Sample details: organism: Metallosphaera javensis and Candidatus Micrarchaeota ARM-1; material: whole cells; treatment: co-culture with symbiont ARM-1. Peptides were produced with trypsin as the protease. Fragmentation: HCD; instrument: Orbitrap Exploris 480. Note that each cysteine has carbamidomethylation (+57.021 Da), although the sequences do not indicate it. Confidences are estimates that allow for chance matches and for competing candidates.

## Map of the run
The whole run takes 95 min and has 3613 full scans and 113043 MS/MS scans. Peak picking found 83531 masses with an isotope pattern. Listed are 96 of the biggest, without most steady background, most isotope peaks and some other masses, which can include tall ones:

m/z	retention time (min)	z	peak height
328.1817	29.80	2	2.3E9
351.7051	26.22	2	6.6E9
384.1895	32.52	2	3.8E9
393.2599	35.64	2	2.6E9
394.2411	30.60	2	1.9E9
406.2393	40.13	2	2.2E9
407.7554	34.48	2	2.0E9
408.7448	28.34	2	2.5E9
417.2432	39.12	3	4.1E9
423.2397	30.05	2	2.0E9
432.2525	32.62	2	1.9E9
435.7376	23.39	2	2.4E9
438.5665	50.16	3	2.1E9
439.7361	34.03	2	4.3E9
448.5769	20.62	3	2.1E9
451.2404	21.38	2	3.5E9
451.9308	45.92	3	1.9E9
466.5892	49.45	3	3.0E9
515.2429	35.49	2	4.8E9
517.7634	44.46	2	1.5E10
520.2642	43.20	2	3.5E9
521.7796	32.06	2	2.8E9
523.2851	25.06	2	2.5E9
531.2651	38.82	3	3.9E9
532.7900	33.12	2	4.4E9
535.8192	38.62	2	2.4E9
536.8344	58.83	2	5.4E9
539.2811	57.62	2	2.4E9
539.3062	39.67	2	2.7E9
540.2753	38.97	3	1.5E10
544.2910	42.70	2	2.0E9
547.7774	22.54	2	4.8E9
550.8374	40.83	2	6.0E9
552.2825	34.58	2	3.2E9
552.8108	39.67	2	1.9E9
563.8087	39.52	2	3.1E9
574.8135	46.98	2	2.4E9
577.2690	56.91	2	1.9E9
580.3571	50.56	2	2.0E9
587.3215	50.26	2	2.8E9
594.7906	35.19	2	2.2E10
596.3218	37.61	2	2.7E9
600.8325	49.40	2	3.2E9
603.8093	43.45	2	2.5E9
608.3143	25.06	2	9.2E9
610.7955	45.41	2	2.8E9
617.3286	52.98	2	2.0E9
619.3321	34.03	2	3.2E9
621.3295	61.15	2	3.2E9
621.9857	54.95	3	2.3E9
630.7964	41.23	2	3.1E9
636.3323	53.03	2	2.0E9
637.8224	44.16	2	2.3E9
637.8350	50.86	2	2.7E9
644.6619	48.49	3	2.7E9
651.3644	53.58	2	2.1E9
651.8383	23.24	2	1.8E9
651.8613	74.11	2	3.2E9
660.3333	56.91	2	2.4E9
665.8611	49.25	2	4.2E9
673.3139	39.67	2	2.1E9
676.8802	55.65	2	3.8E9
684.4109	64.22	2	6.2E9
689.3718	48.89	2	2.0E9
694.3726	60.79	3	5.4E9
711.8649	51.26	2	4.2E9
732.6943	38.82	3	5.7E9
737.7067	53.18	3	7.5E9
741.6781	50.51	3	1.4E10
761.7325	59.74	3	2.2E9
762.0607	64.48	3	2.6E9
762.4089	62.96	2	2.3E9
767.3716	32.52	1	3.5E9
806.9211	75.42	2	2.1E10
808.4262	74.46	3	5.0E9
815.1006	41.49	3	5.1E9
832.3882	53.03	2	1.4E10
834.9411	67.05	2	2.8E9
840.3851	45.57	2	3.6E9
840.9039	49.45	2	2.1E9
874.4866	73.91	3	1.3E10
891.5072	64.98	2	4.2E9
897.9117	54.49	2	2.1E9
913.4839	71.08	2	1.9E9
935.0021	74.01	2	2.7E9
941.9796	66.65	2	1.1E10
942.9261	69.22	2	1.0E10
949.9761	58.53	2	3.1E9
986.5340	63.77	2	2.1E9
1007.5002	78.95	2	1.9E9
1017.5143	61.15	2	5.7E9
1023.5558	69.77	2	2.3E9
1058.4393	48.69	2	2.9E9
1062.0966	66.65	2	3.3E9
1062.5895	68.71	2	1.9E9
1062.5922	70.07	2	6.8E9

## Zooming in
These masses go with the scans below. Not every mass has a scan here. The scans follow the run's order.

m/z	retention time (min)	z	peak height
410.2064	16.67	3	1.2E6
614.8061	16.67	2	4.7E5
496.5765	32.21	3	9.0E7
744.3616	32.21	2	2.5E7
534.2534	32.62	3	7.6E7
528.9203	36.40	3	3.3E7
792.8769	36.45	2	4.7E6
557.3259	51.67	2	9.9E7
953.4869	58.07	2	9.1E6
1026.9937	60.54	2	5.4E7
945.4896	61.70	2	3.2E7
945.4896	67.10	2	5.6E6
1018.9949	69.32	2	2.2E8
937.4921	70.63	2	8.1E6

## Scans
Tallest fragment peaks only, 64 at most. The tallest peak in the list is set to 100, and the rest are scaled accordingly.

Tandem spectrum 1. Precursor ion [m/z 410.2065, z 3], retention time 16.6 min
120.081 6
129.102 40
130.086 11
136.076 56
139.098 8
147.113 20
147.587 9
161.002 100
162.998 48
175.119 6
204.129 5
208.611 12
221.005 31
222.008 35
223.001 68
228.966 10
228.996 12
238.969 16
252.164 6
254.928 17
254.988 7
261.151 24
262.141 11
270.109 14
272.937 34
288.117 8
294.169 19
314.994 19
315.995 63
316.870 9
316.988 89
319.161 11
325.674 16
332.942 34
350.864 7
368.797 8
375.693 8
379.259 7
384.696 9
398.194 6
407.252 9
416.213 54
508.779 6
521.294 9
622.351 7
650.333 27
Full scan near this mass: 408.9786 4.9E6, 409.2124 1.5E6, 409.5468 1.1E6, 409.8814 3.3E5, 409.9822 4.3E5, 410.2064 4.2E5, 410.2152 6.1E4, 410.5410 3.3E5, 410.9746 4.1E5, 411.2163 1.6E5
Labelled peaks: 147.113 (y1+); 262.141 (y2+); 319.161 (y3+); 416.213 (y4+); 208.611 (y4++); 294.169 (b2+); 147.587 (b2++); 407.252 (b3+); 204.129 (b3++); 521.294 (b4+); 261.151 (b4++); 650.333 (b5+); 325.674 (b5++); 129.102 (y1-H2O+); 130.086 (y1-NH3+); 398.194 (b6-H2O++); 379.259 (a3+); 270.109 (int. PGD); 136.076 (immonium Y)
Peptide: RHLNEYPGDK
Conf.: firm, 99%
Next best: none

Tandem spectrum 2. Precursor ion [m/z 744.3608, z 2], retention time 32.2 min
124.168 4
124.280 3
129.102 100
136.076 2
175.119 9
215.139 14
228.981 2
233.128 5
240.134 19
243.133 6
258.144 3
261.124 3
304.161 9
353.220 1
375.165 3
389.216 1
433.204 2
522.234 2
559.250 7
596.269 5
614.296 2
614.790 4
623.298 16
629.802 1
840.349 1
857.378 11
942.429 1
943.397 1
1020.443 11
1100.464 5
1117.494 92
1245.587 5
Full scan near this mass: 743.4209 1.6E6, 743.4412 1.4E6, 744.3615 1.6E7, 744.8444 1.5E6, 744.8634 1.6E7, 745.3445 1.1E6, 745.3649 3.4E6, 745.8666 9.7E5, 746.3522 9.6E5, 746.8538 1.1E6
Labelled peaks: 175.119 (y1+); 304.161 (y2+); 433.204 (y3+); 596.269 (y4+); 857.378 (y6+); 1020.443 (y7+); 1117.494 (y8+); 559.250 (y8++); 1245.587 (y9+); 623.298 (y9++); 243.133 (b2+); 840.349 (y6-NH3+); 1100.464 (y8-NH3+); 614.296 (y9-H2O++); 614.790 (y9-NH3++); 353.220 (b3-H2O+); 215.139 (a2+); 233.128 (int. PY-CO); 240.134 (int. EK-H2O); 258.144 (int. EK); 261.124 (int. PY); 375.165 (int. PYN); 389.216 (int. KPY); 522.234 (int. PYNF); 136.076 (immonium Y)
Peptide: LEKPYNFYEER
Conf.: firm, 99%
Next best: none

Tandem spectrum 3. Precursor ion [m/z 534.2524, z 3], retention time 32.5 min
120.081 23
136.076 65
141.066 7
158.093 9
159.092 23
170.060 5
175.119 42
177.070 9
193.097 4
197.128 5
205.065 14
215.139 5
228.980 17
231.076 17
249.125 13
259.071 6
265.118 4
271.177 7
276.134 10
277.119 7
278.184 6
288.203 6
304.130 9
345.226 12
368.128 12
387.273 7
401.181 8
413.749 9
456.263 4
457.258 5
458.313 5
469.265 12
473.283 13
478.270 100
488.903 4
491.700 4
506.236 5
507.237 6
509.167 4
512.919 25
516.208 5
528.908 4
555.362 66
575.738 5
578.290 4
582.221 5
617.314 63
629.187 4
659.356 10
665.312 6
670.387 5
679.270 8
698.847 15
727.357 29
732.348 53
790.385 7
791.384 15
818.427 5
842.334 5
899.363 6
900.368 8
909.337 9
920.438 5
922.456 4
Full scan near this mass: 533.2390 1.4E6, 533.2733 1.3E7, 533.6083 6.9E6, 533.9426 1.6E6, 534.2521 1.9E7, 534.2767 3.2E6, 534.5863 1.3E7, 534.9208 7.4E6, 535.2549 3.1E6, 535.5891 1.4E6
Labelled peaks: 175.119 (y1+); 288.203 (y2+); 387.273 (y3+); 458.313 (y4+); 555.362 (y5+); 278.184 (y5++); 670.387 (y6+); 413.749 (y7++); 478.270 (y8++); 617.314 (y10++); 698.847 (y11++); 727.357 (y12++); 205.065 (b2+); 368.128 (b3+); 158.093 (y1-NH3+); 271.177 (y2-NH3+); 469.265 (y8-H2O++); 141.066 (b2-CH4SO+); 304.130 (b3-CH4SO+); 582.221 (b5-CH4SO+); 177.070 (a2+); 512.919 (precursor-CH4SO+++); 401.181 (int. DER); 516.208 (int. DERD); 136.076 (immonium Y)
Peptide: M[+15.9949]GYYDERDPAVLR
Conf.: firm, 99%
Next best: none

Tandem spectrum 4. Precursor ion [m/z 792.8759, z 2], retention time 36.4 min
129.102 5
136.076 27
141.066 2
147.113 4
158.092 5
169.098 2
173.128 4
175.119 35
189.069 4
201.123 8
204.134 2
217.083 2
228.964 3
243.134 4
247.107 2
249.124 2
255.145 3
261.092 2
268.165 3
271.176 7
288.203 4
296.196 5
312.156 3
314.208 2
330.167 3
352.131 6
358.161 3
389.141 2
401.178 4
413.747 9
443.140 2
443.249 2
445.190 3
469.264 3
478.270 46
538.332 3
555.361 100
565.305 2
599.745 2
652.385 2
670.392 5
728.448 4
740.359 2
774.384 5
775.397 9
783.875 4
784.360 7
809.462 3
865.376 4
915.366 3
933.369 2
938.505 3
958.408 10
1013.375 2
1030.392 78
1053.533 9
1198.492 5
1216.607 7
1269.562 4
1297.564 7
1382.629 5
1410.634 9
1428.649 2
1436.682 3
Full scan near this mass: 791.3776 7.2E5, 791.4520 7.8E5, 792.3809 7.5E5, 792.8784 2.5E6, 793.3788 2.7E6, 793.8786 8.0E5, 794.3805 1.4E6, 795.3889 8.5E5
Relative to scan 3, the neutral mass is about 16.00 Da lighter. The peaks in common include scan 3's y1+, y2+, y5+, y6+, y7++ and y8++. Shifted by that mass: that scan's b2+ to 189.069, b3+ to 352.131.
Labelled peaks: 175.119 (y1+); 288.203 (y2+); 555.361 (y5+); 670.392 (y6+); 413.747 (y7++); 478.270 (y8++); 189.069 (b2+); 352.131 (b3+); 915.366 (b7+); 1030.392 (b8+); 1198.492 (b10+); 599.745 (b10++); 1410.634 (b12+); 158.092 (y1-NH3+); 271.176 (y2-NH3+); 538.332 (y5-NH3+); 809.462 (y7-NH3+); 938.505 (y8-NH3+); 469.264 (y8-H2O++); 1053.533 (y9-NH3+); 1436.682 (y12-NH3+); 1013.375 (b8-NH3+); 783.875 (precursor-H2O++); 784.360 (precursor-NH3++); 169.098 (int. PA); 268.165 (int. PAV); 401.178 (int. DER); 136.076 (immonium Y)
Peptide: MGYYDERDPAVLR
Conf.: firm, 99%
Next best: none

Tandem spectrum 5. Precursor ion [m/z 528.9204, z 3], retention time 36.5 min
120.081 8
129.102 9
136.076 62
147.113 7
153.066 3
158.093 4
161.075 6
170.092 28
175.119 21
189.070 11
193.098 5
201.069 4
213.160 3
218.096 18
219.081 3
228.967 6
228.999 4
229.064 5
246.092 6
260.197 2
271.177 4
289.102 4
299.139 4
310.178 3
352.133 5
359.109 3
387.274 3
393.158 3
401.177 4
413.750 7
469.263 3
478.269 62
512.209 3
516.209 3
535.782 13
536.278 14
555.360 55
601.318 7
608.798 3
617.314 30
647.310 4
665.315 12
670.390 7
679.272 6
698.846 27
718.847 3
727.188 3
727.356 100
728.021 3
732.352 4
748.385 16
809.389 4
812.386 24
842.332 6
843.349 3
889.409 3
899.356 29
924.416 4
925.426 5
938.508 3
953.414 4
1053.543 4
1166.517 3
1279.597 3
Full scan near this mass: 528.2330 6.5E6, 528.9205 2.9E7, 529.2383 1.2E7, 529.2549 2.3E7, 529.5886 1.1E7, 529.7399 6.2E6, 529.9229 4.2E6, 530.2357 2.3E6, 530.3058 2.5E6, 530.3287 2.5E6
Same neutral mass as scan 4, at another charge and at about the same time. The peaks in common include that scan's b2+, b3+, y1+, y5+, y6+, y7++ and y8++.
Labelled peaks: 175.119 (y1+); 387.274 (y3+); 555.360 (y5+); 670.390 (y6+); 413.750 (y7++); 478.269 (y8++); 535.782 (y9++); 617.314 (y10++); 698.846 (y11++); 727.356 (y12++); 189.070 (b2+); 352.133 (b3+); 158.093 (y1-NH3+); 271.177 (y2-NH3+); 938.508 (y8-NH3+); 469.263 (y8-H2O++); 1053.543 (y9-NH3+); 608.798 (y10-NH3++); 718.847 (y12-NH3++); 161.075 (a2+); 213.160 (int. VL); 401.177 (int. DER); 136.076 (immonium Y)
Peptide: MGYYDERDPAVLR
Conf.: firm, 99%
Next best: none
Probable second peptide in the scan: NMFEEM[+15.9949]LK (2+), giving 147.113 (y1+); 246.092 (b2+); 260.197 (y2+); 393.158 (b3+); 536.278 (y4+); 665.315 (y5+); 812.386 (y6+)

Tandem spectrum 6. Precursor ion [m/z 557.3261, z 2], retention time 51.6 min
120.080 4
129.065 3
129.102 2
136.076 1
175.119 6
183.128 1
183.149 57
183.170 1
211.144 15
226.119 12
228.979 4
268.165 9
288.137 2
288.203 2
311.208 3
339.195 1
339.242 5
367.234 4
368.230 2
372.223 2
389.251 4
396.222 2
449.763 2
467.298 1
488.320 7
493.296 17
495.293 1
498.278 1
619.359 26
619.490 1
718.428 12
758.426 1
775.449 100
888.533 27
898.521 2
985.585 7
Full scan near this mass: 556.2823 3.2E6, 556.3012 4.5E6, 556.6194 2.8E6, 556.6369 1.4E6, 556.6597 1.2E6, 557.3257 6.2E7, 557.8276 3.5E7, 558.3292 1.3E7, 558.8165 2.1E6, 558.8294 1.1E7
Labelled peaks: 175.119 (y1+); 288.203 (y2+); 389.251 (y3+); 488.320 (y4+); 619.359 (y5+); 718.428 (y6+); 775.449 (y7+); 888.533 (y8+); 985.585 (y9+); 493.296 (y9++); 129.065 (b2+); 226.119 (b3+); 396.222 (b5+); 495.293 (b6+); 372.223 (y3-NH3+); 758.426 (y7-NH3+); 368.230 (a5+); 467.298 (a6+); 183.149 (int. PI-CO); 211.144 (int. PI); 268.165 (int. PIG); 288.137 (int. GVM); 367.234 (int. PIGV); 498.278 (int. PIGVM)
Peptide: GAPIGVMVTLR
Conf.: firm, 99%
Next best: none

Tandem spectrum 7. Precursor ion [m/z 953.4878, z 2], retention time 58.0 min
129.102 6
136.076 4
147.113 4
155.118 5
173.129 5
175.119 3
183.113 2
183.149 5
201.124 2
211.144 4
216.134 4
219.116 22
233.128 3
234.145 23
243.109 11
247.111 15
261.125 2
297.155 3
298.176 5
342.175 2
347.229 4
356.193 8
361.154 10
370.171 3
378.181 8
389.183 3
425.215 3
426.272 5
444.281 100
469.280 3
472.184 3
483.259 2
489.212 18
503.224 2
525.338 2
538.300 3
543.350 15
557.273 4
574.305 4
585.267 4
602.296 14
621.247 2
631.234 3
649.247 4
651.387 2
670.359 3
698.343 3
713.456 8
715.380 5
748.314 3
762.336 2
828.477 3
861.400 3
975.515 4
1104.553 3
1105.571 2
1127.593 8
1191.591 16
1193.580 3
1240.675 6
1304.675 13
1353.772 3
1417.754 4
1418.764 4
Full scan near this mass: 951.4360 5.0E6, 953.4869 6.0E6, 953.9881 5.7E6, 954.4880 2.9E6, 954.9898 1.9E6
Labelled peaks: 147.113 (y1+); 234.145 (y2+); 347.229 (y3+); 444.281 (y4+); 543.350 (y5+); 713.456 (y7+); 828.477 (y8+); 975.515 (y9+); 1104.553 (y10+); 1191.591 (y11+); 1304.675 (y12+); 1417.754 (y13+); 247.111 (b2+); 361.154 (b3+); 489.212 (b4+); 602.296 (b5+); 715.380 (b6+); 129.102 (y1-H2O+); 216.134 (y2-H2O+); 426.272 (y4-H2O+); 525.338 (y5-H2O+); 1127.593 (y11-CH4SO+); 1240.675 (y12-CH4SO+); 183.113 (b2-CH4SO+); 297.155 (b3-CH4SO+); 425.215 (b4-CH4SO+); 472.184 (b4-NH3+); 538.300 (b5-CH4SO+); 585.267 (b5-NH3+); 219.116 (a2+); 574.305 (a5+); 173.129 (int. LS-CO); 183.149 (int. PL-CO); 201.124 (int. LS); 211.144 (int. PL); 243.109 (int. NQ); 298.176 (int. PLS); 342.175 (int. VNQ); 356.193 (int. NQL); 469.280 (int. NQLL); 1418.764 (y13+ M+1)
Peptide: M[+15.9949]VNQLLSEM[+15.9949]DGIVPLSK
Conf.: firm, 99%
Next best: none

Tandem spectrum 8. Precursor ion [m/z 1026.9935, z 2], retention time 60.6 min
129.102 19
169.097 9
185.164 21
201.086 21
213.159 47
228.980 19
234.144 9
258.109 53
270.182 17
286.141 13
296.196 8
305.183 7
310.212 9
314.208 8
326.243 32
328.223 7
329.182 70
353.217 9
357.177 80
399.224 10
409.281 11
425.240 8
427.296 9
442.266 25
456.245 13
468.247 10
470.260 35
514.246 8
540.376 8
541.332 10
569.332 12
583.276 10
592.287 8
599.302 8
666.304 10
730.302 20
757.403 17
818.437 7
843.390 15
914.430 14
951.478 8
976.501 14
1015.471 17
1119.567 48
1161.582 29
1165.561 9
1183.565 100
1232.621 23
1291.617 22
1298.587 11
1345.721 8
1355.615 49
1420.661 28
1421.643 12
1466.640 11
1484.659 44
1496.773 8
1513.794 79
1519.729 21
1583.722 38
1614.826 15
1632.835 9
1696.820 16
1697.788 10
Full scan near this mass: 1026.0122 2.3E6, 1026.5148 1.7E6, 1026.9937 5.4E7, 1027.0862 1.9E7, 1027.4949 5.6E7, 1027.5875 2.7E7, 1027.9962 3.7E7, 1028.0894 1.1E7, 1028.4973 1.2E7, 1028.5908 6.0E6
Labelled peaks: 234.144 (y2+); 305.183 (y3+); 468.247 (y4+); 583.276 (y5+); 730.302 (y6+); 843.390 (y7+); 914.430 (y8+); 1015.471 (y9+); 1183.565 (y11+); 592.287 (y11++); 1298.587 (y12+); 1355.615 (y13+); 1484.659 (y14+); 1583.722 (y15+); 1696.820 (y16+); 201.086 (b2+); 258.109 (b3+); 357.177 (b4+); 470.260 (b5+); 569.332 (b6+); 129.102 (y1-H2O+); 951.478 (y9-CH4SO+); 1119.567 (y11-CH4SO+); 1165.561 (y11-H2O+); 1291.617 (y13-CH4SO+); 1420.661 (y14-CH4SO+); 1466.640 (y14-H2O+); 1519.729 (y15-CH4SO+); 329.182 (a4+); 442.266 (a5+); 541.332 (a6+); 169.097 (int. PA); 185.164 (int. VI-CO); 213.159 (int. VI); 270.182 (int. GVI); 286.141 (int. EGV); 399.224 (int. EGVI)
Peptide: AEGVIVEGDPATAIM[+15.9949]DYASK
Conf.: firm, 99%
Next best: none

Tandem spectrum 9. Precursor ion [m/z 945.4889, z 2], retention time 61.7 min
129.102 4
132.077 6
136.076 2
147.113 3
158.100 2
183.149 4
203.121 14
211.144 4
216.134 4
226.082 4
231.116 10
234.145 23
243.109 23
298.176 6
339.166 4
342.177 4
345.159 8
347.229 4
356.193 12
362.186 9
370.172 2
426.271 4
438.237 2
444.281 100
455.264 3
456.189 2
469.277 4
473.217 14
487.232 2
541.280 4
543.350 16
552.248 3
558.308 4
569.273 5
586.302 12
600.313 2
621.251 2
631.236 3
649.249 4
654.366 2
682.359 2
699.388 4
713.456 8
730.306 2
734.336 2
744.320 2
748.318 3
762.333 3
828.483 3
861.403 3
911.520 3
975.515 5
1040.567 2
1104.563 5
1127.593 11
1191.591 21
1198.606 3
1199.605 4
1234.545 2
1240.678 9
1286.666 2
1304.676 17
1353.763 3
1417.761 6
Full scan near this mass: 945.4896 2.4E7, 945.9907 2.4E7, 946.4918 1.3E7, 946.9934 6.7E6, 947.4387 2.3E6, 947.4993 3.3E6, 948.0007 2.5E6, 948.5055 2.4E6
Against scan 7, this peptide measures about 16.00 Da lighter. The peaks in common include that scan's y5+, y7+, y8+, y9+, y10+, y11+, y12+ and y13+. Moved by the same mass: that scan's b2+ to 231.116, b3+ to 345.159, b4+ to 473.217, b5+ to 586.302, b6+ to 699.388.
Labelled peaks: 147.113 (y1+); 234.145 (y2+); 347.229 (y3+); 444.281 (y4+); 543.350 (y5+); 713.456 (y7+); 828.483 (y8+); 975.515 (y9+); 1104.563 (y10+); 1191.591 (y11+); 1304.676 (y12+); 1417.761 (y13+); 231.116 (b2+); 345.159 (b3+); 473.217 (b4+); 586.302 (b5+); 699.388 (b6+); 1234.545 (b11+); 129.102 (y1-H2O+); 216.134 (y2-H2O+); 426.271 (y4-H2O+); 911.520 (y9-CH4SO+); 1040.567 (y10-CH4SO+); 1127.593 (y11-CH4SO+); 1240.678 (y12-CH4SO+); 1286.666 (y12-H2O+); 1353.763 (y13-CH4SO+); 456.189 (b4-NH3+); 569.273 (b5-NH3+); 682.359 (b6-NH3+); 203.121 (a2+); 558.308 (a5+); 183.149 (int. PL-CO); 211.144 (int. PL); 243.109 (int. NQ); 298.176 (int. PLS); 342.177 (int. VNQ); 356.193 (int. NQL); 455.264 (int. VNQL); 469.277 (int. NQLL)
Peptide: MVNQLLSEM[+15.9949]DGIVPLSK
Conf.: firm, 99%
Next best: none

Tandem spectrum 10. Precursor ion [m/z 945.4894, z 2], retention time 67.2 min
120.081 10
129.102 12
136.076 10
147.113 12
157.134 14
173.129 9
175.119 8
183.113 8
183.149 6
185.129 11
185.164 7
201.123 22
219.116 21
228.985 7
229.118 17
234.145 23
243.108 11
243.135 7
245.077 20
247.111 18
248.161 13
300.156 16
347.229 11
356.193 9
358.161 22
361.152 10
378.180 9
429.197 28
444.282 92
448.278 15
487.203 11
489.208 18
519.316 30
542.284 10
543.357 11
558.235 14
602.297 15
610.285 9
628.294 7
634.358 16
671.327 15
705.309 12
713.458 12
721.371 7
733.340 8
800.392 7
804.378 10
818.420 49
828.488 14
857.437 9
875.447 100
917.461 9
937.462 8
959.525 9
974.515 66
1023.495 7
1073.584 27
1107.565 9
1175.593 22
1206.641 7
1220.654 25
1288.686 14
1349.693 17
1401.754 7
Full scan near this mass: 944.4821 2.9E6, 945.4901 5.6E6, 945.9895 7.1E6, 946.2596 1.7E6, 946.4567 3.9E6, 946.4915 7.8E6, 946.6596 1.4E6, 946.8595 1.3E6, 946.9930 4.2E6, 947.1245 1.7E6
Same precursor as scan 9, but 6 min later. A modification may sit on another residue here, which would move the fragments between the two sites. Shared peaks include scan 9's y1+, y2+, y3+, y4+, y5+, y7+ and y8+.
Labelled peaks: 147.113 (y1+); 234.145 (y2+); 347.229 (y3+); 444.282 (y4+); 543.357 (y5+); 713.458 (y7+); 828.488 (y8+); 959.525 (y9+); 1175.593 (y11+); 1288.686 (y12+); 1401.754 (y13+); 247.111 (b2+); 361.152 (b3+); 489.208 (b4+); 602.297 (b5+); 129.102 (y1-H2O+); 183.113 (b2-CH4SO+); 219.116 (a2+); 356.193 (int. NQL)
Peptide: M[+15.9949]VNQLLSEMDGIVPLSK
Conf.: firm, 99%
Next best: none

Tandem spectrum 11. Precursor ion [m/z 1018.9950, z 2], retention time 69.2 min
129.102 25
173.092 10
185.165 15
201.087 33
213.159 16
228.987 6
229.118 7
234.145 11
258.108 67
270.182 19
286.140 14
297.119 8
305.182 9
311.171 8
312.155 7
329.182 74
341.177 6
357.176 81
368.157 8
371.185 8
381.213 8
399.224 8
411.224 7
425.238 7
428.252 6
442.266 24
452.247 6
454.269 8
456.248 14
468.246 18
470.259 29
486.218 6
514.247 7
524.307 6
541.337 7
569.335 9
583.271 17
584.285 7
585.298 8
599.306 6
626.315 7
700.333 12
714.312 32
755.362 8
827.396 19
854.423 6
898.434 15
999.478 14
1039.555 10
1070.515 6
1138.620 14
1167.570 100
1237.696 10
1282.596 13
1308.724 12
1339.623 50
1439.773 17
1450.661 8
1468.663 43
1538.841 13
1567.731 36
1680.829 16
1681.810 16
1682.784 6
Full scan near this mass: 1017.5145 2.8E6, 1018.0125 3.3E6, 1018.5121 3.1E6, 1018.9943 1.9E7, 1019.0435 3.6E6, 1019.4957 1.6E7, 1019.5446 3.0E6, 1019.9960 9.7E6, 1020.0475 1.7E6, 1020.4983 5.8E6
Against scan 8, this peptide measures about 16.00 Da lighter. Shared peaks include that scan's b2+, b3+, b4+, b5+, y2+, y3+, y4+ and y5+. Moved by the same mass: that scan's y6+ to 714.312, y7+ to 827.396, y8+ to 898.434, y9+ to 999.478, y11+ to 1167.570.
Labelled peaks: 234.145 (y2+); 305.182 (y3+); 468.246 (y4+); 583.271 (y5+); 714.312 (y6+); 827.396 (y7+); 898.434 (y8+); 999.478 (y9+); 1070.515 (y10+); 1167.570 (y11+); 584.285 (y11++); 1282.596 (y12+); 1339.623 (y13+); 1468.663 (y14+); 1567.731 (y15+); 201.087 (b2+); 258.108 (b3+); 357.176 (b4+); 470.259 (b5+); 129.102 (y1-H2O+); 1450.661 (y14-H2O+); 452.247 (b5-H2O+); 173.092 (a2+); 329.182 (a4+); 442.266 (a5+); 185.165 (int. VI-CO); 213.159 (int. VI); 229.118 (int. VE); 270.182 (int. GVI); 286.140 (int. EGV); 399.224 (int. EGVI); 454.269 (int. PATAI)
Peptide: AEGVIVEGDPATAIMDYASK
Conf.: firm, 99%
Next best: none

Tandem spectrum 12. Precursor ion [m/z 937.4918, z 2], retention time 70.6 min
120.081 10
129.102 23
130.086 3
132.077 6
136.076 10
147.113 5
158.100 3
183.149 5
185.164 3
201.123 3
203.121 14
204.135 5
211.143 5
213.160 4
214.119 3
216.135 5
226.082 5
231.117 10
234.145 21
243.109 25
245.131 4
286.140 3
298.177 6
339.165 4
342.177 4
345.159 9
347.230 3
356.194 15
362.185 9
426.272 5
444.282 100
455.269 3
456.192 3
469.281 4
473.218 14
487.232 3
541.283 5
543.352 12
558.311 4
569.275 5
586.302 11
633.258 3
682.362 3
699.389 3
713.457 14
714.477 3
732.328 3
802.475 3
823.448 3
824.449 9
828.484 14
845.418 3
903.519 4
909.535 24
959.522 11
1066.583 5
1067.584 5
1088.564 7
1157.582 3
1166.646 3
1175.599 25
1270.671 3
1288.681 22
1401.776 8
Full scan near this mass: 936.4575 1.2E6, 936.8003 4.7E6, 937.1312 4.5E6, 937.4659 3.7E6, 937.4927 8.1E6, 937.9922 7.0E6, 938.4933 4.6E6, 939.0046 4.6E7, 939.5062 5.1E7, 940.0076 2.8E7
Against scan 9, the neutral mass is about 15.99 Da lighter. The peaks in common include that scan's b6+, y1+, y2+, y3+, y4+, y5+, y7+ and y8+. Shifted by that mass: that scan's y9+ to 959.522, y10+ to 1088.564, y11+ to 1175.599, y12+ to 1288.681, y13+ to 1401.776.
Labelled peaks: 147.113 (y1+); 234.145 (y2+); 347.230 (y3+); 444.282 (y4+); 543.352 (y5+); 713.457 (y7+); 828.484 (y8+); 959.522 (y9+); 1088.564 (y10+); 1175.599 (y11+); 1288.681 (y12+); 1401.776 (y13+); 231.117 (b2+); 345.159 (b3+); 473.218 (b4+); 586.302 (b5+); 699.389 (b6+); 129.102 (y1-H2O+); 130.086 (y1-NH3+); 216.135 (y2-H2O+); 426.272 (y4-H2O+); 1157.582 (y11-H2O+); 1270.671 (y12-H2O+); 456.192 (b4-NH3+); 569.275 (b5-NH3+); 682.362 (b6-NH3+); 203.121 (a2+); 558.311 (a5+); 183.149 (int. PL-CO); 185.164 (int. IV-CO); 201.123 (int. LS); 211.143 (int. PL); 213.160 (int. IV); 214.119 (int. VN); 243.109 (int. NQ); 286.140 (int. DGI); 298.177 (int. PLS); 342.177 (int. VNQ); 356.194 (int. NQL); 469.281 (int. NQLL)
Peptide: MVNQLLSEMDGIVPLSK
Conf.: firm, 99%
Next best: none

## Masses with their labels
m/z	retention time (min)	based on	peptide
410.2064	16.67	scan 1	RHLNEYPGDK
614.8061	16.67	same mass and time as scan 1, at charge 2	RHLNEYPGDK
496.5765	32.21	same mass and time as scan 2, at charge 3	LEKPYNFYEER
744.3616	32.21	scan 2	LEKPYNFYEER
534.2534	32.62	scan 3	M[+15.9949]GYYDERDPAVLR
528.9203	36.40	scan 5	MGYYDERDPAVLR
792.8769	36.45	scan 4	MGYYDERDPAVLR
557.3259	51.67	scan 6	GAPIGVMVTLR
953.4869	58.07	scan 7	M[+15.9949]VNQLLSEM[+15.9949]DGIVPLSK
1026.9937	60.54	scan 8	AEGVIVEGDPATAIM[+15.9949]DYASK
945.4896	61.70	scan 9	MVNQLLSEM[+15.9949]DGIVPLSK
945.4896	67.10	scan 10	M[+15.9949]VNQLLSEMDGIVPLSK
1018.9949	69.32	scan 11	AEGVIVEGDPATAIMDYASK
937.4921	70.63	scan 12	MVNQLLSEMDGIVPLSK